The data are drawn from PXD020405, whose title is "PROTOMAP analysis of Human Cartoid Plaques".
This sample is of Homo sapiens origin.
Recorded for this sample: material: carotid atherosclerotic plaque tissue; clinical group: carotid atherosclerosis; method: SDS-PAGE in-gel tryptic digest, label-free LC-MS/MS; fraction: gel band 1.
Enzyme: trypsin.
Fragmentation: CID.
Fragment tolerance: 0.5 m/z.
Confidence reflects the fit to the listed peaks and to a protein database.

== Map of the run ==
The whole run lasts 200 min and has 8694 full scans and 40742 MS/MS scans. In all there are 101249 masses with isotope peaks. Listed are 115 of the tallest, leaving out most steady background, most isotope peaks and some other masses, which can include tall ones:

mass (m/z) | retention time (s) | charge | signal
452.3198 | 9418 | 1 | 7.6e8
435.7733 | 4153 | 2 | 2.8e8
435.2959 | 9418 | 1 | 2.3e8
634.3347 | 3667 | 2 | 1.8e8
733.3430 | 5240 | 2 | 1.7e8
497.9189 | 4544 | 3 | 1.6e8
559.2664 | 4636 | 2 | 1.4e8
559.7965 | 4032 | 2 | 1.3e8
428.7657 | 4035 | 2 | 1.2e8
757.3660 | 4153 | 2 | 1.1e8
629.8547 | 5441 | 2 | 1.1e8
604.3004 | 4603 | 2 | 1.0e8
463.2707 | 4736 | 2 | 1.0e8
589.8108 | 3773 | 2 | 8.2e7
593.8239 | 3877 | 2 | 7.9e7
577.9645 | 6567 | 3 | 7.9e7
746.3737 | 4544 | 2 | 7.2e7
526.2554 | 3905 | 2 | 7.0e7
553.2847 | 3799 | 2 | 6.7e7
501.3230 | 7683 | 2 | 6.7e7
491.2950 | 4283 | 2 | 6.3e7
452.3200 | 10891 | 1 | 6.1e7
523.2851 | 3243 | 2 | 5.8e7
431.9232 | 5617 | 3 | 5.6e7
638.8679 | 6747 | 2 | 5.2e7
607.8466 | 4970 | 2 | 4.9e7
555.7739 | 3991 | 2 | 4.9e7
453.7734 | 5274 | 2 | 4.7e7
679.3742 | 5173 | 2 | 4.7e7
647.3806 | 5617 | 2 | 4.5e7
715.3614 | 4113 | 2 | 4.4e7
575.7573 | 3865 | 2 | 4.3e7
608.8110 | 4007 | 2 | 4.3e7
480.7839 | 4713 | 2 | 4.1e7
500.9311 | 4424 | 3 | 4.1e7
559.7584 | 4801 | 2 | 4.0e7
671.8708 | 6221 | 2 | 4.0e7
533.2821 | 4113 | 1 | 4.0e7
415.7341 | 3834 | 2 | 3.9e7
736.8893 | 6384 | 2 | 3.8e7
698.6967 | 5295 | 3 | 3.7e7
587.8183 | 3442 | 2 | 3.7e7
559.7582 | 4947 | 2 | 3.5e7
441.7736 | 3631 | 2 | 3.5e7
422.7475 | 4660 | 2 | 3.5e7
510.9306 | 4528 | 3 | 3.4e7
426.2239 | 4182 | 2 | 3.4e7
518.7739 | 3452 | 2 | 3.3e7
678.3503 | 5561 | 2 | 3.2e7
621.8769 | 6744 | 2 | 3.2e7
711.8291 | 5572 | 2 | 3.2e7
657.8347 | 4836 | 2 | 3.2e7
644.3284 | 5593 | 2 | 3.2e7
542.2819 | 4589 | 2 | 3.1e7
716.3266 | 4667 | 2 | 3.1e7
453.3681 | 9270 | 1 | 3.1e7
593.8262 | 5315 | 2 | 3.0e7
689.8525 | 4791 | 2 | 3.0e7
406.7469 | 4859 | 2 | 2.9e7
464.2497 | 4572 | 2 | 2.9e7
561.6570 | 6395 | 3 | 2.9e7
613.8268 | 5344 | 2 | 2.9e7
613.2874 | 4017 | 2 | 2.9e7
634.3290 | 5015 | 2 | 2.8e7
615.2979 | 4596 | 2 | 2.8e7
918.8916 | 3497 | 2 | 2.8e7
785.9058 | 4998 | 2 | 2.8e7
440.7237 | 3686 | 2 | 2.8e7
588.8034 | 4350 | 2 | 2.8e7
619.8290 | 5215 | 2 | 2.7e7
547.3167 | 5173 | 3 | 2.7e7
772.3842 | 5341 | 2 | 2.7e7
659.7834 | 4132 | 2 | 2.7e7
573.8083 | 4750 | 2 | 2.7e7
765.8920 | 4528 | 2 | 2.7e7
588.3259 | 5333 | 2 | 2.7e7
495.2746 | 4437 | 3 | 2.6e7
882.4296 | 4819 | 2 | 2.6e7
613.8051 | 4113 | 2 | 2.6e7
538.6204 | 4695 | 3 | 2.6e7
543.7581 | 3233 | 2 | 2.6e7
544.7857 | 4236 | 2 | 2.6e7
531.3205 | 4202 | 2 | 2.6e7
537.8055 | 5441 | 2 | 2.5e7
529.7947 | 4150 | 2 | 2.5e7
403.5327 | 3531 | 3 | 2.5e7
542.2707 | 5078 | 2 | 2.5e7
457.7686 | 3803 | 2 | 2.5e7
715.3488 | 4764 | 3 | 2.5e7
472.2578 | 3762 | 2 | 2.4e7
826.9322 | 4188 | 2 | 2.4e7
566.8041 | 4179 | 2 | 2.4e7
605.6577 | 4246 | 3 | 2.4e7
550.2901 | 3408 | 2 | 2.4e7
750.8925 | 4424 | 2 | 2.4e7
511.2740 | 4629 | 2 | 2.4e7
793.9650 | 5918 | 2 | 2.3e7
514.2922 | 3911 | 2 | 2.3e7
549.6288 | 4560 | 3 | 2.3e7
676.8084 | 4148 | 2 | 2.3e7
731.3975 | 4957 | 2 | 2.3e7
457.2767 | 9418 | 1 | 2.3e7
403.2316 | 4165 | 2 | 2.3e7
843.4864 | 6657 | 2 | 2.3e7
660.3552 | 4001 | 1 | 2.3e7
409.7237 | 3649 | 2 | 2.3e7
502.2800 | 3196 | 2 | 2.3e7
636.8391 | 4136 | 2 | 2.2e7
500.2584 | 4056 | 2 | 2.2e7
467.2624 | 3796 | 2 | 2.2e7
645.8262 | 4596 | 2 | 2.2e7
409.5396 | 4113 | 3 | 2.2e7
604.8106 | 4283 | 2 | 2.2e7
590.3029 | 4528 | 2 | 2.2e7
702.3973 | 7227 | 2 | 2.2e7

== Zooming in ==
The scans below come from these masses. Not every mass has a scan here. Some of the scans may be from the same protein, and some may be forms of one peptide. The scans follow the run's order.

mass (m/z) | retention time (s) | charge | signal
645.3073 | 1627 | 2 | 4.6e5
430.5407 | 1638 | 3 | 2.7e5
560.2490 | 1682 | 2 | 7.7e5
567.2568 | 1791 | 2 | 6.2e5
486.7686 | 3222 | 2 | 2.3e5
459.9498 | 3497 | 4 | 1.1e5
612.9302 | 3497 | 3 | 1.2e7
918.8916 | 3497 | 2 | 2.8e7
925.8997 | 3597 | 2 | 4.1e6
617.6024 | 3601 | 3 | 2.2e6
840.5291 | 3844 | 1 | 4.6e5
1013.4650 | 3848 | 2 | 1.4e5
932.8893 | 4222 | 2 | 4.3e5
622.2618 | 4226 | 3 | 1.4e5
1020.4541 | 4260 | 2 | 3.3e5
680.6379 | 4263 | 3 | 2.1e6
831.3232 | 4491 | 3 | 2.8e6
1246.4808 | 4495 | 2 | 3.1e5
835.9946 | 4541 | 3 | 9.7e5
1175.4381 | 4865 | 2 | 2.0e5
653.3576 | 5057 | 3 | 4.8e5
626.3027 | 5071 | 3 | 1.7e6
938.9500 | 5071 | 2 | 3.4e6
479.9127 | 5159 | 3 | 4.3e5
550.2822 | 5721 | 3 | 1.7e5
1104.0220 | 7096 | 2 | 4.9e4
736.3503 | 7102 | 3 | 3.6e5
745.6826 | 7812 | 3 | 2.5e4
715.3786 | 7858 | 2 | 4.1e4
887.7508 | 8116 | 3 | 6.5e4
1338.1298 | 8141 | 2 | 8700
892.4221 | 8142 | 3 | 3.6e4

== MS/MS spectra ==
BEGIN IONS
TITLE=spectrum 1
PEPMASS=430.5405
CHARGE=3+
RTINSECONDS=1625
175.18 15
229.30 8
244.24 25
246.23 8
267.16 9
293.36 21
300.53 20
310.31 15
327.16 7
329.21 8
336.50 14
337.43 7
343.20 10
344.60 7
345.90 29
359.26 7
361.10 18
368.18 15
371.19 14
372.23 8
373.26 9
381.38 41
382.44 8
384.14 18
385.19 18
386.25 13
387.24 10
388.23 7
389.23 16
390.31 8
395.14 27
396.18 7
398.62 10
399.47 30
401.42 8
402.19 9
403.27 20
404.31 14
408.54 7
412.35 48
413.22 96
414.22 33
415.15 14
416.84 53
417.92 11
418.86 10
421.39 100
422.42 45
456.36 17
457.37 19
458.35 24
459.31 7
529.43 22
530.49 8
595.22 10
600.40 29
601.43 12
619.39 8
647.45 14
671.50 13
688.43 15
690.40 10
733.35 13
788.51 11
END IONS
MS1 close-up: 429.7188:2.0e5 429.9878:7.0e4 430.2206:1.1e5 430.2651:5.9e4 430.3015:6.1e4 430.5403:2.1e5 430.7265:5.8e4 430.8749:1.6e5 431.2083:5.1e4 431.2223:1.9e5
Assignments: y2 at 246.23 | y3 at 361.10 | y4 at 458.35 | y5 at 529.43 | y6 at 600.40 | y7 at 671.50 | y7²⁺ at 336.50 | b3 at 402.19 | b5 at 619.39 | b5²⁺ at 310.31 | b6 at 690.40 | b6²⁺ at 345.90 | b7²⁺ at 381.38 | y2-NH3 at 229.30 | y7-H2O²⁺ at 327.16 | y5 isotope at 530.49 | y6 isotope at 601.43
Best candidate: R(me)AC(cam)GC(cam)AAAPDVK
Reliability: probable, 85%
Close rivals: another sequence or form - outside chance, 15%
From: Tenascin (TNC, P24821)

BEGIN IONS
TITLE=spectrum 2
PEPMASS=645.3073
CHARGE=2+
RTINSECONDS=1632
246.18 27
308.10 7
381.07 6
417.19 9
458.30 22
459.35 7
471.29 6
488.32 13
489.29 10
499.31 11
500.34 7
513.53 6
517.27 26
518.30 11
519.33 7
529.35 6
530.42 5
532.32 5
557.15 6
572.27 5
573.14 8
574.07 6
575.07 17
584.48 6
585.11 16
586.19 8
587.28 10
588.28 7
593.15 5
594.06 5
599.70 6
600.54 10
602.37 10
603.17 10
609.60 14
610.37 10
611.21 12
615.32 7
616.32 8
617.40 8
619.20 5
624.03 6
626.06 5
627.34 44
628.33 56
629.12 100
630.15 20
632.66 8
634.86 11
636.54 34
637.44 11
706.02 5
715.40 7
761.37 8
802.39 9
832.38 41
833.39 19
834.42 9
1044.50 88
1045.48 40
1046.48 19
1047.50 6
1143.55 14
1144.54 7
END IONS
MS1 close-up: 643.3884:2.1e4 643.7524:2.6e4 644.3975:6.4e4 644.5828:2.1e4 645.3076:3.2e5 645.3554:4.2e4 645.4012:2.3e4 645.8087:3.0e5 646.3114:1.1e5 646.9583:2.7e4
The same neutral mass as scan 1, at another charge and at about the same time. A modification may sit on another residue here, which would move the fragments between the two sites. Shared peaks include scan 1's b5, y2, y4 and y5.
Assignments: y2 at 246.18 | y4 at 458.30 | y5 at 529.35 | b5 at 619.20 | b7 at 761.37 | b8 at 832.38 | b10 at 1044.50 | b11 at 1143.55 | b5-NH3 at 602.37 | p-H2O²⁺ at 636.54 | b8 isotope at 833.39 | b10 isotope at 1045.48 | b11 isotope at 1144.54
Best candidate: RAC(pam)GC(cam)AAAPDVK
Reliability: favoured, 70%
Close rivals: another sequence or form - outside chance, 30%
From: Tenascin (TNC, P24821), if the peptide is right

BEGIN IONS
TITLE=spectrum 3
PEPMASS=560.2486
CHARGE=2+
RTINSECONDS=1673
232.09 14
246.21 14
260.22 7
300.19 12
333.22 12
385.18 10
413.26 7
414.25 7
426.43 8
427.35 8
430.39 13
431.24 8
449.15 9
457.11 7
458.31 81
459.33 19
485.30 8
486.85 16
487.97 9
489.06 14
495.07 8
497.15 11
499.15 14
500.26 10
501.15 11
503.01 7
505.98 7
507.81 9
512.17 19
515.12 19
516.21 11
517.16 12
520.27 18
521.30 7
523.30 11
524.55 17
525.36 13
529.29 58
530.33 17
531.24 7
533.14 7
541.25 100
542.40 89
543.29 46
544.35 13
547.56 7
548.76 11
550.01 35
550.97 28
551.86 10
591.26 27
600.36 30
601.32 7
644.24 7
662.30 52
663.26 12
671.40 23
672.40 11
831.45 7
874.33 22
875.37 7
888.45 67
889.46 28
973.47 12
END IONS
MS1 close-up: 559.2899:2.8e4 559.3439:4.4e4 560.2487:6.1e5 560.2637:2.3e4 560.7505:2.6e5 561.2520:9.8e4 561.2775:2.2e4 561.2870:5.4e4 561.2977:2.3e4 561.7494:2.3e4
Compared with scan 1, this peptide measures about 170.12 Da lighter. Shared peaks include that scan's y2, y4, y5, y6 and y7. Shifted by that mass: scan 1's b3 to 232.09 (b2 here), b5 to 449.15 (b4 here), b6 to 520.27 (b5 here).
Assignments: y2 at 246.21 | y4 at 458.31 | y5 at 529.29 | y6 at 600.36 | y7 at 671.40 | y8 at 831.45 | y9 at 888.45 | b2 at 232.09 | b4 at 449.15 | b5 at 520.27 | b6 at 591.26 | b7 at 662.30 | b9 at 874.33 | b10 at 973.47 | b7-H2O at 644.24 | y4 isotope at 459.33 | b5 isotope at 521.30 | y5 isotope at 530.33 | y6 isotope at 601.32 | b7 isotope at 663.26 | y7 isotope at 672.40 | b9 isotope at 875.37 | y9 isotope at 889.46
Best candidate: AC(cam)GC(cam)AAAPDVK
Reliability: secure, 99%
Close rivals: none close
From: Tenascin (TNC, P24821)

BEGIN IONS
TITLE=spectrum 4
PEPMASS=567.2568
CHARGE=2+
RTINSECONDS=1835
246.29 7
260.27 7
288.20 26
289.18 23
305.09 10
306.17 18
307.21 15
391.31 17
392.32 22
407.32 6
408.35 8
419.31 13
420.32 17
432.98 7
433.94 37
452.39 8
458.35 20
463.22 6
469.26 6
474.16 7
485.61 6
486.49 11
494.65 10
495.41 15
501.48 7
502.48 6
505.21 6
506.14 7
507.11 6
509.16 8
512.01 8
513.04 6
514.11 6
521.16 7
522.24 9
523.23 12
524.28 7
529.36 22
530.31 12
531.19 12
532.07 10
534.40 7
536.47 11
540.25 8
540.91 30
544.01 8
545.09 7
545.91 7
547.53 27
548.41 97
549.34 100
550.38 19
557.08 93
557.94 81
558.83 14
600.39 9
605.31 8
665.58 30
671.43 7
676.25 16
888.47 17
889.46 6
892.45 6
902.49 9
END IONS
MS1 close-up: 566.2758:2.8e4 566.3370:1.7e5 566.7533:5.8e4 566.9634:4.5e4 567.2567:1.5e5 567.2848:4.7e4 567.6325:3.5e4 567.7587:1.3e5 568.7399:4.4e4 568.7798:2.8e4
Against scan 3, this peptide measures about 14.02 Da heavier. The peaks in common include that scan's y2, y4, y5, y6 and y7. Shifted by that mass: that scan's b4 to 463.22, b6 to 605.31, b7 to 676.25, b9 to 888.47, y9 to 902.49.
Assignments: y2 at 246.29 | y4 at 458.35 | y5 at 529.36 | y6 at 600.39 | y7 at 671.43 | y9 at 902.49 | b3 at 289.18 | b4 at 463.22 | b6 at 605.31 | b7 at 676.25 | b9 at 888.47 | b9 isotope at 889.46
Best candidate: AC(cam)GC(pam)AAAPDVK
Reliability: probable, 90%
Close rivals: none close
From: Tenascin (TNC, P24821)

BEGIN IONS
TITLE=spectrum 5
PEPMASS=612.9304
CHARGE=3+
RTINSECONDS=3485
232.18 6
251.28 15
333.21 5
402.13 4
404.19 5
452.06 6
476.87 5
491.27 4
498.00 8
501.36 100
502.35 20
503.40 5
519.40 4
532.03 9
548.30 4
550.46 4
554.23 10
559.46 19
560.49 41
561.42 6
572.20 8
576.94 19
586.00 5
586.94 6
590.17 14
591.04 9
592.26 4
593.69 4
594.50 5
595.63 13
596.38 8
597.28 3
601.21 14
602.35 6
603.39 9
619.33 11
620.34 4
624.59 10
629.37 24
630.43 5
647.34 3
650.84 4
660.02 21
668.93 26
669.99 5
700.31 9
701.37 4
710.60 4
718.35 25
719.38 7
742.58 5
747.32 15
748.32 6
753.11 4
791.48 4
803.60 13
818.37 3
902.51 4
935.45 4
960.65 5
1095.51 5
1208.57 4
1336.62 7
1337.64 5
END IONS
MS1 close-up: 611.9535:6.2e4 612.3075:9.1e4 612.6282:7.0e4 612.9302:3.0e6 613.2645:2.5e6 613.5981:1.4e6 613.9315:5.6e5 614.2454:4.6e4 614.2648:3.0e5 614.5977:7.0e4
Assignments: y2 at 232.18 | y3 at 333.21 | y4 at 404.19 | y5 at 501.36 | y5²⁺ at 251.28 | y6 at 629.37 | y7 at 742.58 | y8 at 902.51 | y8²⁺ at 452.06 | y9²⁺ at 532.03 | y10²⁺ at 560.49 | y12²⁺ at 624.59 | y14²⁺ at 710.60 | b4 at 519.40 | b5 at 590.17 | b6 at 647.34 | b7 at 718.35 | b9 at 935.45 | b10 at 1095.51 | b10²⁺ at 548.30 | b11 at 1208.57 | b12 at 1336.62 | b12²⁺ at 668.93 | b15²⁺ at 803.60 | b5-H2O at 572.20 | b7-H2O at 700.31 | a6 at 619.33 | y11²⁺ or b11-H2O²⁺ at 595.63 | y13²⁺ or b12-H2O²⁺ at 660.02 | y5 isotope at 502.35 | y6 isotope at 630.43 | b7-H2O isotope at 701.37 | b7 isotope at 719.38 | b12 isotope at 1337.64
Best candidate: EQC(cam)TAGAGC(cam)C(cam)LQPATGR
Reliability: secure, 99%
Close rivals: none close
From: Tenascin (TNC, P24821)

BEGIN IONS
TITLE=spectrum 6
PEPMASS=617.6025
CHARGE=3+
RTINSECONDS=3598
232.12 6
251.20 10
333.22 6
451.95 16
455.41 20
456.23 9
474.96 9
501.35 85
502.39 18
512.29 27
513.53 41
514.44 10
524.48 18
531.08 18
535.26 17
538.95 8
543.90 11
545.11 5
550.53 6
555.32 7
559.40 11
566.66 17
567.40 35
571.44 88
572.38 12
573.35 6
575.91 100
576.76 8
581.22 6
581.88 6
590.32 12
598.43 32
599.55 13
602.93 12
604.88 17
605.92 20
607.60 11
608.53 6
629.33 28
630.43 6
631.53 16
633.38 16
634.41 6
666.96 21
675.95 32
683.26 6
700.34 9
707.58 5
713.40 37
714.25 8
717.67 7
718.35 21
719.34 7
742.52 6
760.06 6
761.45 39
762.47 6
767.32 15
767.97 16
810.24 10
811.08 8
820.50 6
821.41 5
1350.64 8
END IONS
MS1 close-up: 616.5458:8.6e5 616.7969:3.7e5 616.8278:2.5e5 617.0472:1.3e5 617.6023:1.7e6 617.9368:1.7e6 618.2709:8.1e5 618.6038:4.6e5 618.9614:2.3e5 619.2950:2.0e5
Against scan 5, this peptide measures about 14.02 Da heavier. Recurring here: scan 5's b5, b7, y2, y3, y5, y5²⁺, y7 and y8²⁺. Moved by the same mass, divided by the ion's charge: scan 5's b10²⁺ to 555.32, b12 to 1350.64, b12²⁺ to 675.95, b15²⁺ to 810.24, y9²⁺ to 538.95.
Assignments: y2 at 232.12 | y3 at 333.22 | y5 at 501.35 | y5²⁺ at 251.20 | y7 at 742.52 | y8²⁺ at 451.95 | y9²⁺ at 538.95 | y10²⁺ at 567.40 | y12²⁺ at 631.53 | y14²⁺ at 717.67 | b5 at 590.32 | b7 at 718.35 | b10²⁺ at 555.32 | b12 at 1350.64 | b12²⁺ at 675.95 | b14²⁺ at 760.06 | b15²⁺ at 810.24 | b7-H2O at 700.34 | y11²⁺ or b11-H2O²⁺ at 602.93 | y6 or b6-H2O at 629.33 | y13²⁺ or b12-H2O²⁺ at 666.96 | y5 isotope at 502.39 | b7 isotope at 719.34
Best candidate: EQC(cam)TAGAGC(pam)C(cam)LQPATGR
Reliability: probable, 90%
Close rivals: none close
From: Tenascin (TNC, P24821)

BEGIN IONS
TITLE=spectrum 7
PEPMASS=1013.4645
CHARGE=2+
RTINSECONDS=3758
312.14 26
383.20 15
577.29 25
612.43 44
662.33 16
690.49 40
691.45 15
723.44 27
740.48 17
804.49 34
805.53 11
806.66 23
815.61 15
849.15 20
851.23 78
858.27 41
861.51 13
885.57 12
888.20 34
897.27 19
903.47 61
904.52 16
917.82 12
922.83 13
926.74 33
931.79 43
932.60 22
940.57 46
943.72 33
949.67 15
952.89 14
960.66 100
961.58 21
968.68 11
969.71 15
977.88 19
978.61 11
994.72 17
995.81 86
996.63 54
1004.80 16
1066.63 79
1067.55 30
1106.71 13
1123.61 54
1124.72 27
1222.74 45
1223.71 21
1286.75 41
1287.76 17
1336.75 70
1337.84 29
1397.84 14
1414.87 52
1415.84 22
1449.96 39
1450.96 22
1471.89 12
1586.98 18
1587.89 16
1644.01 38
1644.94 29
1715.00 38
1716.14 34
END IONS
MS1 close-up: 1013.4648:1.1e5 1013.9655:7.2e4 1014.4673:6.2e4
Assignments: y6 at 612.43 | y7 at 740.48 | y8 at 903.47 | y9 at 1066.63 | y11 at 1222.74 | y12 at 1336.75 | y13 at 1449.96 | y14 at 1586.98 | y15 at 1644.01 | y16 at 1715.00 | y16²⁺ at 858.27 | y17²⁺ at 926.74 | b2 at 312.14 | b3 at 383.20 | b5 at 577.29 | b6 at 690.49 | b7 at 804.49 | b8 at 861.51 | b9 at 960.66 | b10 at 1123.61 | b11 at 1286.75 | b12 at 1414.87 | b13 at 1471.89 | b15²⁺ at 815.61 | b16²⁺ at 897.27 | b17²⁺ at 940.57 | y7-NH3 at 723.44 | y8-H2O at 885.57 | y16-H2O²⁺ at 849.15 | y17-H2O²⁺ at 917.82 | b10-NH3 at 1106.71 | b12-NH3 at 1397.84 | p-H2O²⁺ at 1004.80 | b6 isotope at 691.45 | b7 isotope at 805.53 | y8 isotope at 904.52 | b9 isotope at 961.58 | y9 isotope at 1067.55 | b10 isotope at 1124.72 | y11 isotope at 1223.71 | b11 isotope at 1287.76 | y12 isotope at 1337.84 | b12 isotope at 1415.84 | y13 isotope at 1450.96 | y14 isotope at 1587.89 | y15 isotope at 1644.94 | y16 isotope at 1716.14
Best candidate: C(pam)HAGHLNGVYYQGGTYSK
Reliability: favoured, 75%
Close rivals: another sequence or form - outside chance, 25%
From: Fibrinogen gamma chain (FGG, P02679), if the peptide is right

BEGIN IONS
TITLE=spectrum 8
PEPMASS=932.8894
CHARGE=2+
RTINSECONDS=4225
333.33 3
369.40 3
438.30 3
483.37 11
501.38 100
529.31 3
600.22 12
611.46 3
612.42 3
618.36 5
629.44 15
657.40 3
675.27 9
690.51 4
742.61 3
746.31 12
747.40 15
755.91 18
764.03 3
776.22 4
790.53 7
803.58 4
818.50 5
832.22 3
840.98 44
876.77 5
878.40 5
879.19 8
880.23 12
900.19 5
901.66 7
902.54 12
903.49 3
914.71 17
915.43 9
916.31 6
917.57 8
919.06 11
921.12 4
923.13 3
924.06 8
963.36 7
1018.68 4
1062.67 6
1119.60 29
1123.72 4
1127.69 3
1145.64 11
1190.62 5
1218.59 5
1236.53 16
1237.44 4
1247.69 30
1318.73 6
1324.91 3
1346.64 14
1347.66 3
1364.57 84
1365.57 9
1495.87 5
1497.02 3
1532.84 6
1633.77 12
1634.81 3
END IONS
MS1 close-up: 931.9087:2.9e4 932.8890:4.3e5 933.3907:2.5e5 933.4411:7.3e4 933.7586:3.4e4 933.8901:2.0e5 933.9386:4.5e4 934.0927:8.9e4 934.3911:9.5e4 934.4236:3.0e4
Relative to scan 5, this peptide measures about 27.99 Da heavier. Recurring here: scan 5's y3, y5, y6, y7 and y8. Shifted by that mass: scan 5's b5 to 618.36, b6 to 675.27, b7 to 746.31, b9 to 963.36, b11 to 1236.53.
Assignments: y3 at 333.33 | y5 at 501.38 | y6 at 629.44 | y7 at 742.61 | y8 at 902.54 | y9 at 1062.67 | y10 at 1119.60 | y11 at 1190.62 | y12 at 1247.69 | y13 at 1318.73 | y15²⁺ at 790.53 | b5 at 618.36 | b6 at 675.27 | b7 at 746.31 | b9 at 963.36 | b11 at 1236.53 | b12 at 1364.57 | b15 at 1633.77 | y5-H2O at 483.37 | y6-H2O at 611.46 | y6-NH3 at 612.42 | b4-H2O at 529.31 | b5-H2O at 600.22 | b6-H2O at 657.40 | b11-H2O at 1218.59 | b12-H2O at 1346.64 | p-H2O²⁺ at 924.06 | y8 isotope at 903.49 | b11 isotope at 1237.44 | b12 isotope at 1365.57 | b15 isotope at 1634.81
Best candidate: (fo)-EQC(cam)TAGAGC(cam)C(cam)LQPATGR
Reliability: probable, 90%
Close rivals: none close
From: Tenascin (TNC, P24821)

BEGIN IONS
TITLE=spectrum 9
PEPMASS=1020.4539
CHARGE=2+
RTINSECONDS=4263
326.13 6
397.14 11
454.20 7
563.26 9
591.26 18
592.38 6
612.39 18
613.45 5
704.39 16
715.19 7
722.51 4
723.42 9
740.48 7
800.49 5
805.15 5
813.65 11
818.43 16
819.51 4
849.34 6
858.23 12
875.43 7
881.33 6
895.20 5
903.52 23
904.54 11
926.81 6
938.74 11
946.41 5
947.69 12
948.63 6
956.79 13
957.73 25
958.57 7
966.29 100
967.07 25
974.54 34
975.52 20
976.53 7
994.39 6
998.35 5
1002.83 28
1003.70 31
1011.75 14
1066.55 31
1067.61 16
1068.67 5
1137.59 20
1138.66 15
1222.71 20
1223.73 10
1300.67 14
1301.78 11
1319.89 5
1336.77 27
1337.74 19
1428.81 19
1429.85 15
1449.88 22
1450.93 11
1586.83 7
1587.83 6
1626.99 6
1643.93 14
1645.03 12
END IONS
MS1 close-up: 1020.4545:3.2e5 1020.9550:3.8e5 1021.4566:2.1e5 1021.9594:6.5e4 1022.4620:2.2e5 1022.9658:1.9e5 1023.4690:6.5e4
Assignments: y6 at 612.39 | y7 at 740.48 | y8 at 903.52 | y9 at 1066.55 | y11 at 1222.71 | y12 at 1336.77 | y13 at 1449.88 | y14 at 1586.83 | y15 at 1643.93 | y16²⁺ at 858.23 | y17²⁺ at 926.81 | b2 at 326.13 | b3 at 397.14 | b4 at 454.20 | b5 at 591.26 | b6 at 704.39 | b7 at 818.43 | b8 at 875.43 | b9 at 974.54 | b10 at 1137.59 | b11 at 1300.67 | b12 at 1428.81 | b17²⁺ at 947.69 | y7-H2O at 722.51 | y7-NH3 at 723.42 | b7-H2O at 800.49 | a5 at 563.26 | y15-H2O²⁺ or b15-H2O²⁺ at 813.65 | p-H2O²⁺ at 1011.75 | b5 isotope at 592.38 | y6 isotope at 613.45 | b7 isotope at 819.51 | y8 isotope at 904.54 | b9 isotope at 975.52 | y9 isotope at 1067.61 | b10 isotope at 1138.66 | y11 isotope at 1223.73 | b11 isotope at 1301.78 | y12 isotope at 1337.74 | b12 isotope at 1429.85 | y13 isotope at 1450.93 | y14 isotope at 1587.83 | y15 isotope at 1645.03
Best candidate: (fo)-C(cam)HAGHLNGVYYQGGTYSK
Reliability: probable, 90%
Close rivals: none close
From: Fibrinogen gamma chain (FGG, P02679)

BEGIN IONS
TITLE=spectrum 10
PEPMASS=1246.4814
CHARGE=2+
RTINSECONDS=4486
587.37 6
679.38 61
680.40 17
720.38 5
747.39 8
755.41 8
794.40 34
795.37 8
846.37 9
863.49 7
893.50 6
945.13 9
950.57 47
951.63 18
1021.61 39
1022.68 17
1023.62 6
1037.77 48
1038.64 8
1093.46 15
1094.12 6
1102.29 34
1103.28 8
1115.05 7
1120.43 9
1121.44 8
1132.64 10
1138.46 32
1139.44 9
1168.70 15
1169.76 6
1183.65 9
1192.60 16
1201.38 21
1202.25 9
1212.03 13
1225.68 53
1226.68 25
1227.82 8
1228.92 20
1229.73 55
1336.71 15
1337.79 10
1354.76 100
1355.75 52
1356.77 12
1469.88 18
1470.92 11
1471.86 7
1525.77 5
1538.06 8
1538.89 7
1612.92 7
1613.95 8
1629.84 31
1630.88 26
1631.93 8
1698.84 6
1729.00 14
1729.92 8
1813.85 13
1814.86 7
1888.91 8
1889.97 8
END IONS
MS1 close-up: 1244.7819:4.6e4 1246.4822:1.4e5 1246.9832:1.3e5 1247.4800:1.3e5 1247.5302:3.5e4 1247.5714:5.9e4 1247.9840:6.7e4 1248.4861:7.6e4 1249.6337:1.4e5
Assignments: y5 at 679.38 | y6 at 794.40 | y7 at 893.50 | y8 at 950.57 | y9 at 1021.61 | y10 at 1168.70 | y11 at 1225.68 | y12 at 1354.76 | y13 at 1469.88 | y14 at 1629.84 | y15 at 1729.00 | y16 at 1888.91 | y16²⁺ at 945.13 | y18²⁺ at 1037.77 | y19²⁺ at 1102.29 | b7 at 863.49 | b9 at 1138.46 | b15 at 1698.84 | b16 at 1813.85 | y12-H2O at 1336.71 | b5-NH3 at 587.37 | b6-NH3 at 747.39 | b7-NH3 at 846.37 | b9-H2O at 1120.43 | b13-NH3 at 1525.77 | y5 isotope at 680.40 | y6 isotope at 795.37 | y8 isotope at 951.63 | y9 isotope at 1022.68 | b9 isotope at 1139.44 | y10 isotope at 1169.76 | y11 isotope at 1226.68 | y12-H2O isotope at 1337.79 | y12 isotope at 1355.75 | y13 isotope at 1470.92 | y14 isotope at 1630.88 | y15 isotope at 1729.92 | b16 isotope at 1814.86 | y16 isotope at 1889.97
Best candidate: C(cam)EEGQC(cam)VC(cam)DEGFAGVDC(cam)SEKR
Reliability: secure, 99%
Close rivals: none close
From: Tenascin (TNC, P24821)

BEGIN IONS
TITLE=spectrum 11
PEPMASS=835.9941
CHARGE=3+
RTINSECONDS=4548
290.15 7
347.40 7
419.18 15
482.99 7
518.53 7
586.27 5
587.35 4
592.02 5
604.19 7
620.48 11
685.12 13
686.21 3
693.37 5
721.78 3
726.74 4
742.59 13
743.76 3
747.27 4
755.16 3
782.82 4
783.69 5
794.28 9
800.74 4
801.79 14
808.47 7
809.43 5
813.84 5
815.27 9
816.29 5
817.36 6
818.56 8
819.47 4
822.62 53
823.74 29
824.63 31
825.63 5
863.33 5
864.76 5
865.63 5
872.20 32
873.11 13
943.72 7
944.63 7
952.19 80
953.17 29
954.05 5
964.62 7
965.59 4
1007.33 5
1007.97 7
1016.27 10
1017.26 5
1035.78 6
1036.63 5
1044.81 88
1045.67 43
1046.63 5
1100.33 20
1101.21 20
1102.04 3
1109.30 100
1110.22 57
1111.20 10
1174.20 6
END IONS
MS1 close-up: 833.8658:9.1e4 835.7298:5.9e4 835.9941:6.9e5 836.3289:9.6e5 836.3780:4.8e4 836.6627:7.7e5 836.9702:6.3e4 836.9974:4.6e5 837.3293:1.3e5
Against scan 10, the neutral mass is about 14.01 Da heavier. Shared peaks include that scan's b7. Shifted by that mass, divided by the ion's charge: scan 10's y5 to 693.37, y6 to 808.47, y8 to 964.62, y16²⁺ to 952.19, y18²⁺ to 1044.81.
Assignments: y5 at 693.37 | y6 at 808.47 | y8 at 964.62 | y10²⁺ at 592.02 | y11²⁺ at 620.48 | y12²⁺ at 685.12 | y13²⁺ at 742.59 | y14²⁺ at 822.62 | y15²⁺ at 872.20 | y16²⁺ at 952.19 | y17²⁺ at 1016.27 | y18²⁺ at 1044.81 | y19²⁺ at 1109.30 | b2 at 290.15 | b3 at 419.18 | b5 at 604.19 | b7 at 863.33 | b5-H2O at 586.27 | b6-NH3 at 747.27 | y19-H2O²⁺ or y19-NH3²⁺ at 1100.33 | y8 isotope at 965.59
Best candidate: C(cam)EEGQC(cam)VC(cam)DEGFAGVDC(pam)SEKR
Reliability: favoured, 70%
Close rivals: another sequence or form - outside chance, 30%
From: Tenascin (TNC, P24821), if the peptide is right

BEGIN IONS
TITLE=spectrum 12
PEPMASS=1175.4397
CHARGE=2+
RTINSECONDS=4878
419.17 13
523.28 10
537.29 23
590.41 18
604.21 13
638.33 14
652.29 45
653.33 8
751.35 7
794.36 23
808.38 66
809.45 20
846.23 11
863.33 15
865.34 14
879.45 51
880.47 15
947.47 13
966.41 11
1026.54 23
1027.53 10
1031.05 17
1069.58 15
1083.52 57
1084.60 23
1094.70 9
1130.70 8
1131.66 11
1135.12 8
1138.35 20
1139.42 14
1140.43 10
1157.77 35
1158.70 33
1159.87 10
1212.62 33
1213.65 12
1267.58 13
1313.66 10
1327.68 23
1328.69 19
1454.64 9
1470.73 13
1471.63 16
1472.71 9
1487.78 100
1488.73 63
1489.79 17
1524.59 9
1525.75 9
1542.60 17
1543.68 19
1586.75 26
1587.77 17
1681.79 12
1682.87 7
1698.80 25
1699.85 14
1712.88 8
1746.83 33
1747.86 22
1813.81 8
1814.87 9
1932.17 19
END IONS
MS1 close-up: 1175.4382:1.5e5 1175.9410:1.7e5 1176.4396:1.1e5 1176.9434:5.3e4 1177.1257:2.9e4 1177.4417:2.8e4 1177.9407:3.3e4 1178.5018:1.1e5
Relative to scan 10, the neutral mass is about 142.08 Da lighter. Recurring here: that scan's b7, b9, b15 and b16. Moved by the same mass: scan 10's y5 to 537.29 (y4 here), y6 to 652.29 (y5 here), y7 to 751.35 (y6 here), y8 to 808.38 (y7 here), y9 to 879.45 (y8 here).
Assignments: y4 at 537.29 | y5 at 652.29 | y6 at 751.35 | y7 at 808.38 | y8 at 879.45 | y9 at 1026.54 | y10 at 1083.52 | y11 at 1212.62 | y12 at 1327.68 | y13 at 1487.78 | y14 at 1586.75 | y15 at 1746.83 | y17²⁺ at 966.41 | y18²⁺ at 1031.05 | b3 at 419.17 | b5 at 604.21 | b7 at 863.33 | b9 at 1138.35 | b10 at 1267.58 | b12 at 1471.63 | b13 at 1542.60 | b15 at 1698.80 | b16 at 1813.81 | y13-NH3 at 1470.73 | b7-NH3 at 846.23 | b12-NH3 at 1454.64 | b13-H2O at 1524.59 | y5 isotope at 653.33 | y7 isotope at 809.45 | y8 isotope at 880.47 | y9 isotope at 1027.53 | y10 isotope at 1084.60 | b9 isotope at 1139.42 | y11 isotope at 1213.65 | y12 isotope at 1328.69 | b12 isotope at 1472.71 | y13 isotope at 1488.73 | b13-H2O isotope at 1525.75 | b13 isotope at 1543.68 | y14 isotope at 1587.77 | b15 isotope at 1699.85 | y15 isotope at 1747.86 | b16 isotope at 1814.87
Best candidate: C(cam)EEGQC(cam)VC(cam)DEGFAGVDC(pam)SEK
Reliability: favoured, 70%
Close rivals: another sequence or form - outside chance, 30%
From: Tenascin (TNC, P24821), if the peptide is right

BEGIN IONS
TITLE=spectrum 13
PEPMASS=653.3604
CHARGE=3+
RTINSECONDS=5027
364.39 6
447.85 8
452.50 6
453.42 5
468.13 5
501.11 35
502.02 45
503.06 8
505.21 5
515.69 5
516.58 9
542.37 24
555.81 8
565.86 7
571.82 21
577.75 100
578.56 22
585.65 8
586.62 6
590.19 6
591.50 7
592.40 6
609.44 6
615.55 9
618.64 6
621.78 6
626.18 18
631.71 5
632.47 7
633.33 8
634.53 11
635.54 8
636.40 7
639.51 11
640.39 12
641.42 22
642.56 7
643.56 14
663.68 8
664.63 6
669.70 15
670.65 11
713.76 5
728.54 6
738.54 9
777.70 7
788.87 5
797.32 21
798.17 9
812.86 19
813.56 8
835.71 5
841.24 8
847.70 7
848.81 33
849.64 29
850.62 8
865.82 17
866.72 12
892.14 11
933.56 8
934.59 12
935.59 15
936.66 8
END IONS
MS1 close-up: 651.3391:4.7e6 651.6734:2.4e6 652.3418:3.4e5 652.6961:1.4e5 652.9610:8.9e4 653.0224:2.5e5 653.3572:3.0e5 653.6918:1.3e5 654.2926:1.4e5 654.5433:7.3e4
Assignments: no assignments
Best candidate: unknown

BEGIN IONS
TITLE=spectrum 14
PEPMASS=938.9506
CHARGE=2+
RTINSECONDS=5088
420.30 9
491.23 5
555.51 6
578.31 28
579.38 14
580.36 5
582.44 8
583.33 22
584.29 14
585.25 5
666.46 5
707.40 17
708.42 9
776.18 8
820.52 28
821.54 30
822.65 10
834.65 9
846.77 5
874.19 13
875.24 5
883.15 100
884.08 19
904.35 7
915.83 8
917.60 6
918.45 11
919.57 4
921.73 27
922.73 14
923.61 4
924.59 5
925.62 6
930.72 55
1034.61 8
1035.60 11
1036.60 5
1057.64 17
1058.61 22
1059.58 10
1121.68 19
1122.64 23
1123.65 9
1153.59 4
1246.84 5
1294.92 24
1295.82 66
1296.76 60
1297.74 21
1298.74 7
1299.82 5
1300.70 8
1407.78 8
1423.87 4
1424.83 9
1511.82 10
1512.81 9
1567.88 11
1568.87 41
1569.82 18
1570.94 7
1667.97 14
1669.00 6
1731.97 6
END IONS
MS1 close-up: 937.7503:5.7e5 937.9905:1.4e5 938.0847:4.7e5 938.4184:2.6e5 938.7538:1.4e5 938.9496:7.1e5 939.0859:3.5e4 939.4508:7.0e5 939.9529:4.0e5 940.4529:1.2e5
Assignments: y4 at 420.30 | y5 at 491.23 | y6 at 578.31 | y7 at 707.40 | y8 at 820.52 | y10 at 1034.61 | y11 at 1121.68 | y12 at 1295.82 | y13 at 1423.87 | y15 at 1567.88 | b6 at 582.44 | b10 at 1057.64 | y9-H2O at 917.60 | y9-NH3 at 918.45 | b9-H2O at 924.59 | b9-NH3 at 925.62 | b11-NH3 at 1153.59 | y6 isotope at 579.38 | y7 isotope at 708.42 | y9-NH3 isotope at 919.57 | y12 isotope at 1296.76
Best candidate: LPVGSQC(pam)SVDLESASGEK
Reliability: probable, 90%
Close rivals: none close
From: Tenascin (TNC, P24821)

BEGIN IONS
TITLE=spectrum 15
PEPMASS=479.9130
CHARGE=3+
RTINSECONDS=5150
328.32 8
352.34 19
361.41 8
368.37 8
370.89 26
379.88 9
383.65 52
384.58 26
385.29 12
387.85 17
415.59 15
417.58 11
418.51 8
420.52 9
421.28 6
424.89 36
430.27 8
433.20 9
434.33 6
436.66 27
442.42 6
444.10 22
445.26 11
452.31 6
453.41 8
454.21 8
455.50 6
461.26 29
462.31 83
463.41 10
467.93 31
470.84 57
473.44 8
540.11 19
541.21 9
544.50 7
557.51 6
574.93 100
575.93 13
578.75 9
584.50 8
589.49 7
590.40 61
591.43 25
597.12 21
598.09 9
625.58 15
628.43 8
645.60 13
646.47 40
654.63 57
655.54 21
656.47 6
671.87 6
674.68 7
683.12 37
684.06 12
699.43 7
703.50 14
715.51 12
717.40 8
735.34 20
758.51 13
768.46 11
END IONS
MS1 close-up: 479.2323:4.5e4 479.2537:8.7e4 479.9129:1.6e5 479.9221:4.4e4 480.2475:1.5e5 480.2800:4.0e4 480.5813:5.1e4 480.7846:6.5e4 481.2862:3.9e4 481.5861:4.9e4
Assignments: y5 at 590.40 | y6 at 703.50 | y7²⁺ at 387.85 | y12²⁺ at 625.58 | b8 at 735.34 | b8²⁺ at 368.37 | b9²⁺ at 424.89 | b10²⁺ at 453.41 | b12²⁺ at 597.12 | b13²⁺ at 646.47 | y5 isotope at 591.43
Best candidate: STSESTAALGC(pam)LVK
Reliability: outside chance, 30%
Close rivals: another sequence or form - favoured, 70%
From: Immunoglobulin heavy constant gamma 2 (IGHG2, P01859) (or a close relative), if the peptide is right

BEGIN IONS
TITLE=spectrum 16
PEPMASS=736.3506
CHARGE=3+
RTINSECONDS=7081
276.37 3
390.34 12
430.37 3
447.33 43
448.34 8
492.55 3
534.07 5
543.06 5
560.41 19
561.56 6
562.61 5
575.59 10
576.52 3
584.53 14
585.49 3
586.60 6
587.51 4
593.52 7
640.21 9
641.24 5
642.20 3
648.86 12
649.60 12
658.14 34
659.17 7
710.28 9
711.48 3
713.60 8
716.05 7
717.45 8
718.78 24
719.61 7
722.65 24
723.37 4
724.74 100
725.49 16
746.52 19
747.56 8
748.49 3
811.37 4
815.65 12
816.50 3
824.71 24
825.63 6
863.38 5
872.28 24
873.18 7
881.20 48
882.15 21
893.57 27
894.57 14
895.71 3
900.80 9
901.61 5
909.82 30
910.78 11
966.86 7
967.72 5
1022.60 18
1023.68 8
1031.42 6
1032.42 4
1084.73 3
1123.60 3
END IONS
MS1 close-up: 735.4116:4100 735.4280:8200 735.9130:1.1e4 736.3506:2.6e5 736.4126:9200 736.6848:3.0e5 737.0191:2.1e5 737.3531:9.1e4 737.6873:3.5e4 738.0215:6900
Assignments: y2 at 276.37 | y3 at 390.34 | y4 at 447.33 | y5 at 560.41 | y6 at 746.52 | y7 at 893.57 | y8 at 1022.60 | y9 at 1123.60 | b10²⁺ at 492.55 | b11 at 1084.73 | b11²⁺ at 543.06 | b12²⁺ at 593.52 | b13²⁺ at 658.14 | b15²⁺ at 824.71 | b16²⁺ at 881.20 | b17²⁺ at 909.82 | y4-NH3 at 430.37 | b12-H2O²⁺ at 584.53 | b13-H2O²⁺ at 648.86 | b14-H2O²⁺ at 722.65 | b15-H2O²⁺ at 815.65 | b16-H2O²⁺ at 872.28 | b17-H2O²⁺ or y16-NH3²⁺ at 900.80 | y4 isotope at 448.34 | y5 isotope at 561.56 | y6 isotope at 747.56 | y7 isotope at 894.57 | y8 isotope at 1023.68
Best candidate: EGFGHLSPTGTTEFWLGNEK
Reliability: secure, 99%
Close rivals: none close
From: Fibrinogen gamma chain (FGG, P02679)

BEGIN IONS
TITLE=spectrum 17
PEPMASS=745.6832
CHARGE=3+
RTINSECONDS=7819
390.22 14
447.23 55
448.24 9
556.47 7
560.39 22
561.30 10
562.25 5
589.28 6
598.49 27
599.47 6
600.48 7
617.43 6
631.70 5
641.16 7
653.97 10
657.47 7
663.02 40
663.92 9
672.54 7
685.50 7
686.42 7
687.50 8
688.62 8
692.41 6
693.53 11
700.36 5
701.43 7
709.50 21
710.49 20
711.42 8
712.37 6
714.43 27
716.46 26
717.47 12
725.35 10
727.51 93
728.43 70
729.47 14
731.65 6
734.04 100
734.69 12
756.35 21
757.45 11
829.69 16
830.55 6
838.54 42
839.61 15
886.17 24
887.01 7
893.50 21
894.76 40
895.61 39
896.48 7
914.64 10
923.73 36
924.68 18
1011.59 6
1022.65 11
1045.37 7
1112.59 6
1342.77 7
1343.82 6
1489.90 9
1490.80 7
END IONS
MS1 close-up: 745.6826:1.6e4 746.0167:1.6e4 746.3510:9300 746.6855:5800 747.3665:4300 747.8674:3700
Compared with scan 16, this peptide measures about 28.00 Da heavier. The peaks in common include scan 16's y3, y4, y5, y7 and y8. Shifted by that mass, divided by the ion's charge: scan 16's b11 to 1112.59, b15²⁺ to 838.54, b16²⁺ to 894.76, b17²⁺ to 923.73.
Assignments: y3 at 390.22 | y4 at 447.23 | y5 at 560.39 | y7 at 893.50 | y8 at 1022.65 | y19³⁺ at 693.53 | b7 at 756.35 | b11 at 1112.59 | b15²⁺ at 838.54 | b16²⁺ at 894.76 | b17²⁺ at 923.73 | b12-H2O²⁺ at 598.49 | b13-H2O²⁺ at 663.02 | b16-H2O²⁺ at 886.17 | b17-H2O²⁺ at 914.64 | y4 isotope at 448.24 | y5 isotope at 561.30 | b7 isotope at 757.45
Best candidate: (fo)-EGFGHLSPTGTTEFWLGNEK
Reliability: favoured, 65%
Close rivals: EGFGHLS(fo)PTGTTEFWLGNEK - outside chance, 10%; EGFGHLSPT(fo)GTTEFWLGNEK - outside chance, 5%; another sequence or form - outside chance, 20%
The peaks do not settle the modification site.
From: Fibrinogen gamma chain (FGG, P02679)

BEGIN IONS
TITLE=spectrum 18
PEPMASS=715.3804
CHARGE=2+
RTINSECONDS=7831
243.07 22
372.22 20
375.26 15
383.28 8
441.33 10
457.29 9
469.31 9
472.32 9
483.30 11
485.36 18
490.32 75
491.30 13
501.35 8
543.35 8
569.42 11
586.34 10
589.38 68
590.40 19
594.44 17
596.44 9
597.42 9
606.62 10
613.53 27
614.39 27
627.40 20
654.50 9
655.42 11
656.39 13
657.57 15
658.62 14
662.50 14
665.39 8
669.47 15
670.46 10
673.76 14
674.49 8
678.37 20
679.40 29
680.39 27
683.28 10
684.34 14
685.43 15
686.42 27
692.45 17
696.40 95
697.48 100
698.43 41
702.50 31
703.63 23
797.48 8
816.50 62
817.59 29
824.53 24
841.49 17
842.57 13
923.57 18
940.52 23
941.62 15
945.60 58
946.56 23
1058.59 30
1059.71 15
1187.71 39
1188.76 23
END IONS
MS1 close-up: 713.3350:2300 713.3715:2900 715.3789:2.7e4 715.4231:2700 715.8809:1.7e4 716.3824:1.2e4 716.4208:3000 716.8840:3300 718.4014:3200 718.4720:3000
Assignments: y3 at 375.26 | y4 at 490.32 | y5 at 589.38 | y6 at 702.50 | y7 at 816.50 | y8 at 945.60 | y9 at 1058.59 | y10 at 1187.71 | y10²⁺ at 594.44 | b2 at 243.07 | b3 at 372.22 | b4 at 485.36 | b5 at 614.39 | b7 at 841.49 | b8 at 940.52 | y4-H2O at 472.32 | y6-NH3 at 685.43 | b5-H2O at 596.44 | b7-NH3 at 824.53 | b8-NH3 at 923.57 | a4 at 457.29 | a5 at 586.34 | y4 isotope at 491.30 | y5 isotope at 590.40 | y7 isotope at 817.59 | b8 isotope at 941.62 | y8 isotope at 946.56 | y9 isotope at 1059.71 | y10 isotope at 1188.76
Best candidate: LEELENLVS(fo)SLR
Reliability: favoured, 75%
Close rivals: LEELENLVSS(fo)LR - outside chance, 10%
The peaks do not settle the modification site.
From: Tenascin (TNC, P24821)

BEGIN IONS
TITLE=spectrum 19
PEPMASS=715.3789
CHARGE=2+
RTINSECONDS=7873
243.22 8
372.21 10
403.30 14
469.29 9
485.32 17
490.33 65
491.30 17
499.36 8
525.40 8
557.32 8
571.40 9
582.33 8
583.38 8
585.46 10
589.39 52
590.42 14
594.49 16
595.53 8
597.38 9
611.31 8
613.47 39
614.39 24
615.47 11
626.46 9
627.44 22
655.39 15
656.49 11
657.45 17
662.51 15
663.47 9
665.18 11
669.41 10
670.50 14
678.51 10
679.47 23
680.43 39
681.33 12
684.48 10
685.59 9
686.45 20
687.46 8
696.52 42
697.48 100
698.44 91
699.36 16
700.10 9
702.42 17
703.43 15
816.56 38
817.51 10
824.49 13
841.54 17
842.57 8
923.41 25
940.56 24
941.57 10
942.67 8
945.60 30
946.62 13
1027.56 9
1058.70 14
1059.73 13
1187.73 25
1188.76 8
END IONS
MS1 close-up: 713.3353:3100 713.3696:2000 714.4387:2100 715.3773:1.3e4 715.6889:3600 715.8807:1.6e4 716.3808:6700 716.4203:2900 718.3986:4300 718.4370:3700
Assignments: y3 at 403.30 | y4 at 490.33 | y5 at 589.39 | y6 at 702.42 | y7 at 816.56 | y8 at 945.60 | y9 at 1058.70 | y10 at 1187.73 | y10²⁺ at 594.49 | b2 at 243.22 | b3 at 372.21 | b4 at 485.32 | b5 at 614.39 | b7 at 841.54 | b8 at 940.56 | b9 at 1027.56 | y5-H2O at 571.40 | y6-H2O at 684.48 | b7-NH3 at 824.49 | y4 isotope at 491.30 | y5 isotope at 590.42 | b5 isotope at 615.47 | y7 isotope at 817.51 | b7 isotope at 842.57 | b8 isotope at 941.57 | y8 isotope at 946.62 | y10 isotope at 1188.76
Best candidate: LEELENLVSS(fo)LR
Reliability: favoured, 80%
Close rivals: another sequence or form - outside chance, 20%
From: Tenascin (TNC, P24821), if the peptide is right

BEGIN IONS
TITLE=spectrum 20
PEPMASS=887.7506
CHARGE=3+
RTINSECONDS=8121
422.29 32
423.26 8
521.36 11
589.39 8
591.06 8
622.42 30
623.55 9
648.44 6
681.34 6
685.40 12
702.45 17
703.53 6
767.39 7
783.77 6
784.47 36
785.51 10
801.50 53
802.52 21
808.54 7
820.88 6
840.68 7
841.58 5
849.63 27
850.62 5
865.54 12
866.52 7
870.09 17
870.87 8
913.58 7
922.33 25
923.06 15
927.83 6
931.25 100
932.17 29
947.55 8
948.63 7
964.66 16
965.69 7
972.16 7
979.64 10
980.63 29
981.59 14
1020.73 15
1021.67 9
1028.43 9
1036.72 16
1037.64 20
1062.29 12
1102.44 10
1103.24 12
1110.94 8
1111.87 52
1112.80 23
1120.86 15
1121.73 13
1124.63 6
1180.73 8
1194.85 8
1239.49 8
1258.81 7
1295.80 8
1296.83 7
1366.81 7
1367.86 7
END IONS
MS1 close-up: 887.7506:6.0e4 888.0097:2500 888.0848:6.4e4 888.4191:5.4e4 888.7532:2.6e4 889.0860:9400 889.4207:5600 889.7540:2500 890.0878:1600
Assignments: y3 at 422.29 | y4 at 521.36 | y5 at 622.42 | y6 at 808.54 | y7 at 865.54 | y8 at 979.64 | y9 at 1036.72 | y11 at 1180.73 | y11²⁺ at 591.06 | y12²⁺ at 648.44 | y15²⁺ at 849.63 | y16²⁺ at 931.25 | y17²⁺ at 980.63 | b5 at 589.39 | b6 at 702.45 | b7 at 801.50 | b8 at 964.66 | b9 at 1124.63 | b11 at 1366.81 | b18²⁺ at 1020.73 | b20²⁺ at 1120.86 | b6-NH3 at 685.40 | b7-NH3 at 784.47 | b8-NH3 at 947.55 | b19-H2O²⁺ at 1062.29 | b20-H2O²⁺ at 1111.87 | y3 isotope at 423.26 | y5 isotope at 623.55 | b6 isotope at 703.53 | b7-NH3 isotope at 785.51 | b7 isotope at 802.52 | y7 isotope at 866.52 | b8 isotope at 965.69 | b11 isotope at 1367.86
Best candidate: ANQQFLVYC(cam)EIDGSGNGWTVFQK
Reliability: secure, 99%
Close rivals: none close
From: Fibrinogen gamma chain (FGG, P02679)

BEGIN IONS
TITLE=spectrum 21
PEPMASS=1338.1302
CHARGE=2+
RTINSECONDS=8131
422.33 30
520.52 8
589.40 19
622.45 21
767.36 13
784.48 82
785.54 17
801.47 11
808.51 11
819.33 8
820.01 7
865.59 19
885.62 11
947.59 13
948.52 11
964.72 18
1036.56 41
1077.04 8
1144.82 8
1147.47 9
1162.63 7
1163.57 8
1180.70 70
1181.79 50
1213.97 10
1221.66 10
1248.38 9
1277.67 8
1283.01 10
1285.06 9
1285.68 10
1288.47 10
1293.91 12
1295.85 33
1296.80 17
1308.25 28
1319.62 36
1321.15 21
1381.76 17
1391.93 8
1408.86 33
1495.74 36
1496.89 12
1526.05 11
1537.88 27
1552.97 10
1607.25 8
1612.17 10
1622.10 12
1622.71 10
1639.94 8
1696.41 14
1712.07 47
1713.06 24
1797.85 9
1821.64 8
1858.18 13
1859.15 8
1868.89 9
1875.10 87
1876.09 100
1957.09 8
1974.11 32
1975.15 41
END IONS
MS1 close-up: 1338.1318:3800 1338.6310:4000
Relative to scan 20, the neutral mass is about 14.02 Da heavier. The peaks in common include scan 20's b7, b8, y3, y5, y6, y7, y9 and y11.
Assignments: y3 at 422.33 | y5 at 622.45 | y6 at 808.51 | y7 at 865.59 | y9 at 1036.56 | y11 at 1180.70 | y12 at 1295.85 | y13 at 1408.86 | y14 at 1537.88 | y15 at 1712.07 | y16 at 1875.10 | y17 at 1974.11 | b5 at 589.40 | b7 at 801.47 | b8 at 964.72 | b12 at 1495.74 | b13 at 1552.97 | b14 at 1639.94 | y11-H2O at 1162.63 | y11-NH3 at 1163.57 | y12-H2O at 1277.67 | y13-NH3 at 1391.93 | y17-NH3 at 1957.09 | y22-H2O²⁺ at 1293.91 | b7-NH3 at 784.48 | b8-NH3 at 947.59 | b14-NH3 at 1622.71 | b7-NH3 isotope at 785.54 | y11 isotope at 1181.79 | y12 isotope at 1296.80 | b12 isotope at 1496.89 | y15 isotope at 1713.06 | y16 isotope at 1876.09 | y17 isotope at 1975.15
Best candidate: ANQQFLVYC(pam)EIDGSGNGWTVFQK
Reliability: probable, 90%
Close rivals: none close
From: Fibrinogen gamma chain (FGG, P02679)

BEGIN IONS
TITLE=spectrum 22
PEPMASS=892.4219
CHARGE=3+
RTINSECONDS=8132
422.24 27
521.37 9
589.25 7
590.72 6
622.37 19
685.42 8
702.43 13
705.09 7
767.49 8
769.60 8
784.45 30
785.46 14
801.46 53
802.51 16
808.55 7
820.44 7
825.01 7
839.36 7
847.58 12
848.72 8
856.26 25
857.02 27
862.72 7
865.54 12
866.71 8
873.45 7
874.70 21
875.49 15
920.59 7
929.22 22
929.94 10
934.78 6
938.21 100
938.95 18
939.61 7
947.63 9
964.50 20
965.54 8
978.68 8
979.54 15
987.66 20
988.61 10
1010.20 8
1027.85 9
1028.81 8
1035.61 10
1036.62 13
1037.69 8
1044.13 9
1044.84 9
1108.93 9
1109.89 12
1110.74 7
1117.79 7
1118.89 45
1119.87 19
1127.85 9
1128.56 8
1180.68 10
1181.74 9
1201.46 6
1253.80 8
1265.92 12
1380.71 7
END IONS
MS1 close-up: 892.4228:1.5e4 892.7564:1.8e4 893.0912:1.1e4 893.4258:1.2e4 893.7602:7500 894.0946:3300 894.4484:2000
Same neutral mass as scan 21, in a different charge state and at about the same time. Shared peaks include that scan's b7, b8, y3, y5, y6, y7, y9 and y11.
Assignments: y3 at 422.24 | y4 at 521.37 | y5 at 622.37 | y6 at 808.55 | y7 at 865.54 | y8 at 979.54 | y9 at 1036.62 | y11 at 1180.68 | y11²⁺ at 590.72 | y13²⁺ at 705.09 | y14²⁺ at 769.60 | y16²⁺ at 938.21 | y17²⁺ at 987.66 | y18²⁺ at 1044.13 | y19²⁺ at 1117.79 | b5 at 589.25 | b6 at 702.43 | b7 at 801.46 | b8 at 964.50 | b11 at 1380.71 | b14²⁺ at 820.44 | b20²⁺ at 1127.85 | y17-H2O²⁺ at 978.68 | b6-NH3 at 685.42 | b7-NH3 at 784.45 | b20-H2O²⁺ at 1118.89 | y15-H2O²⁺ or y7-H2O at 847.58 | b7-NH3 isotope at 785.46 | b7 isotope at 802.51 | y7 isotope at 866.71 | b8 isotope at 965.54 | y9 isotope at 1037.69
Best candidate: ANQQFLVYC(pam)EIDGSGNGWTVFQK
Reliability: probable, 85%
Close rivals: another sequence or form - outside chance, 15%
From: Fibrinogen gamma chain (FGG, P02679)

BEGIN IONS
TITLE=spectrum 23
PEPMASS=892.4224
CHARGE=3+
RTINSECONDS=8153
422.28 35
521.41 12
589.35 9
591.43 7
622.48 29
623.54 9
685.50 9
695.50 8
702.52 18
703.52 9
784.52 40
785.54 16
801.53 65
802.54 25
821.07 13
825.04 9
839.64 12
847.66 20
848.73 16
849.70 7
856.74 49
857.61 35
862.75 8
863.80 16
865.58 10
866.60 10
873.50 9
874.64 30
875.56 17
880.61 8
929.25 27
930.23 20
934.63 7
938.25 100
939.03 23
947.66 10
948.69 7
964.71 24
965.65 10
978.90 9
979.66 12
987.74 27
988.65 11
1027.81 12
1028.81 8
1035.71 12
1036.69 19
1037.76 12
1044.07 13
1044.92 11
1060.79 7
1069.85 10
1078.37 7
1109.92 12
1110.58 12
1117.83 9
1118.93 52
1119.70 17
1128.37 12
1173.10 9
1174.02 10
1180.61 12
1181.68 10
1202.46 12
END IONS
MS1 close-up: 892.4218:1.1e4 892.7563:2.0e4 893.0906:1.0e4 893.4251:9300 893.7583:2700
Assignments: y3 at 422.28 | y4 at 521.41 | y5 at 622.48 | y7 at 865.58 | y8 at 979.66 | y9 at 1036.69 | y11 at 1180.61 | y15²⁺ at 856.74 | y16²⁺ at 938.25 | y17²⁺ at 987.74 | y18²⁺ at 1044.07 | y19²⁺ at 1117.83 | b5 at 589.35 | b6 at 702.52 | b7 at 801.53 | b8 at 964.71 | b17²⁺ at 934.63 | b18²⁺ at 1027.81 | b19²⁺ at 1078.37 | b6-NH3 at 685.50 | b7-NH3 at 784.52 | b20-H2O²⁺ at 1118.93 | y15-H2O²⁺ or y7-H2O at 847.66 | y5 isotope at 623.54 | b6 isotope at 703.52 | b7-NH3 isotope at 785.54 | b7 isotope at 802.54 | b8 isotope at 965.65 | y9 isotope at 1037.76
Best candidate: ANQQFLVYC(cam)EID(me)GSGNGWTVFQK
Reliability: uncertain, 45%
Close rivals: ANQQFLVYC(cam)E(me)IDGSGNGWTVFQK - uncertain, 40%
The peaks do not settle the modification site.
From: Fibrinogen gamma chain (FGG, P02679)

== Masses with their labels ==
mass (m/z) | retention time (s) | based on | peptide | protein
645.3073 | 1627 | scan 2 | RAC(pam)GC(cam)AAAPDVK (uncertain) | TNC, if the peptide is right
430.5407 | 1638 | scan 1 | R(me)AC(cam)GC(cam)AAAPDVK | TNC
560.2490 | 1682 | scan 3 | AC(cam)GC(cam)AAAPDVK | TNC
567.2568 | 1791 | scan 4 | AC(cam)GC(pam)AAAPDVK | TNC
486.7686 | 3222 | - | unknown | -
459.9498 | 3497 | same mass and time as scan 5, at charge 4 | EQC(cam)TAGAGC(cam)C(cam)LQPATGR | TNC
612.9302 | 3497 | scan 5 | EQC(cam)TAGAGC(cam)C(cam)LQPATGR | TNC
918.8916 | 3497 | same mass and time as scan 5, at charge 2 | EQC(cam)TAGAGC(cam)C(cam)LQPATGR | TNC
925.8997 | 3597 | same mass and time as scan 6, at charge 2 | EQC(cam)TAGAGC(pam)C(cam)LQPATGR | TNC
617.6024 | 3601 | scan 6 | EQC(cam)TAGAGC(pam)C(cam)LQPATGR | TNC
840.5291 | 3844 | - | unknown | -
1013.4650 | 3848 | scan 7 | C(pam)HAGHLNGVYYQGGTYSK (uncertain) | FGG, if the peptide is right
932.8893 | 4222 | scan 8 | (fo)-EQC(cam)TAGAGC(cam)C(cam)LQPATGR | TNC
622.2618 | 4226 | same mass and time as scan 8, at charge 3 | (fo)-EQC(cam)TAGAGC(cam)C(cam)LQPATGR | TNC
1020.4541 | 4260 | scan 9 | (fo)-C(cam)HAGHLNGVYYQGGTYSK | FGG
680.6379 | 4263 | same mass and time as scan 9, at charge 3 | (fo)-C(cam)HAGHLNGVYYQGGTYSK | FGG
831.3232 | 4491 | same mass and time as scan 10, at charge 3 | C(cam)EEGQC(cam)VC(cam)DEGFAGVDC(cam)SEKR | TNC
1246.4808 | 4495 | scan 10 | C(cam)EEGQC(cam)VC(cam)DEGFAGVDC(cam)SEKR | TNC
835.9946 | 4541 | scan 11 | C(cam)EEGQC(cam)VC(cam)DEGFAGVDC(pam)SEKR (uncertain) | TNC, if the peptide is right
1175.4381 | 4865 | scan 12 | C(cam)EEGQC(cam)VC(cam)DEGFAGVDC(pam)SEK (uncertain) | TNC, if the peptide is right
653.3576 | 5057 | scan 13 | unknown | -
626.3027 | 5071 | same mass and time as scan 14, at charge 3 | LPVGSQC(pam)SVDLESASGEK | TNC
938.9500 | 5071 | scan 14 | LPVGSQC(pam)SVDLESASGEK | TNC
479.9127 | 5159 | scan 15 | STSESTAALGC(pam)LVK (only a guess) | IGHG2 (or a close relative), if the peptide is right
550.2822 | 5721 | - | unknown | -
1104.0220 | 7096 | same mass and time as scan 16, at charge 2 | EGFGHLSPTGTTEFWLGNEK | FGG
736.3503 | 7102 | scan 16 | EGFGHLSPTGTTEFWLGNEK | FGG
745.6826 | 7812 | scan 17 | (fo)-EGFGHLSPTGTTEFWLGNEK (site uncertain) | FGG
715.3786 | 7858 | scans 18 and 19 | LEELENLVSS(fo)LR (uncertain) | TNC, if the peptide is right
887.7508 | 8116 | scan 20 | ANQQFLVYC(cam)EIDGSGNGWTVFQK | FGG
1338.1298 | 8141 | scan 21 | ANQQFLVYC(pam)EIDGSGNGWTVFQK | FGG
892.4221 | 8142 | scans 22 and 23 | ANQQFLVYC(pam)EIDGSGNGWTVFQK | FGG

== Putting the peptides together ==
- Scans 1, 3, 4, 5, 6, 8, 10, 14 and 18: 6 peptides of Tenascin (TNC, P24821). These scans cover residues 58-75, 109-120, 126-154 and 356-376 of its 2201 residues. Scans 2, 11, 12 and 19 may belong here too.
- Scans 9, 16, 17, 20, 21, 22 and 23: 3 peptides of Fibrinogen gamma chain (FGG, P02679). These scans cover residues 200-222, 239-258 and 365-382 of its 453 residues. Scan 7 may belong here too.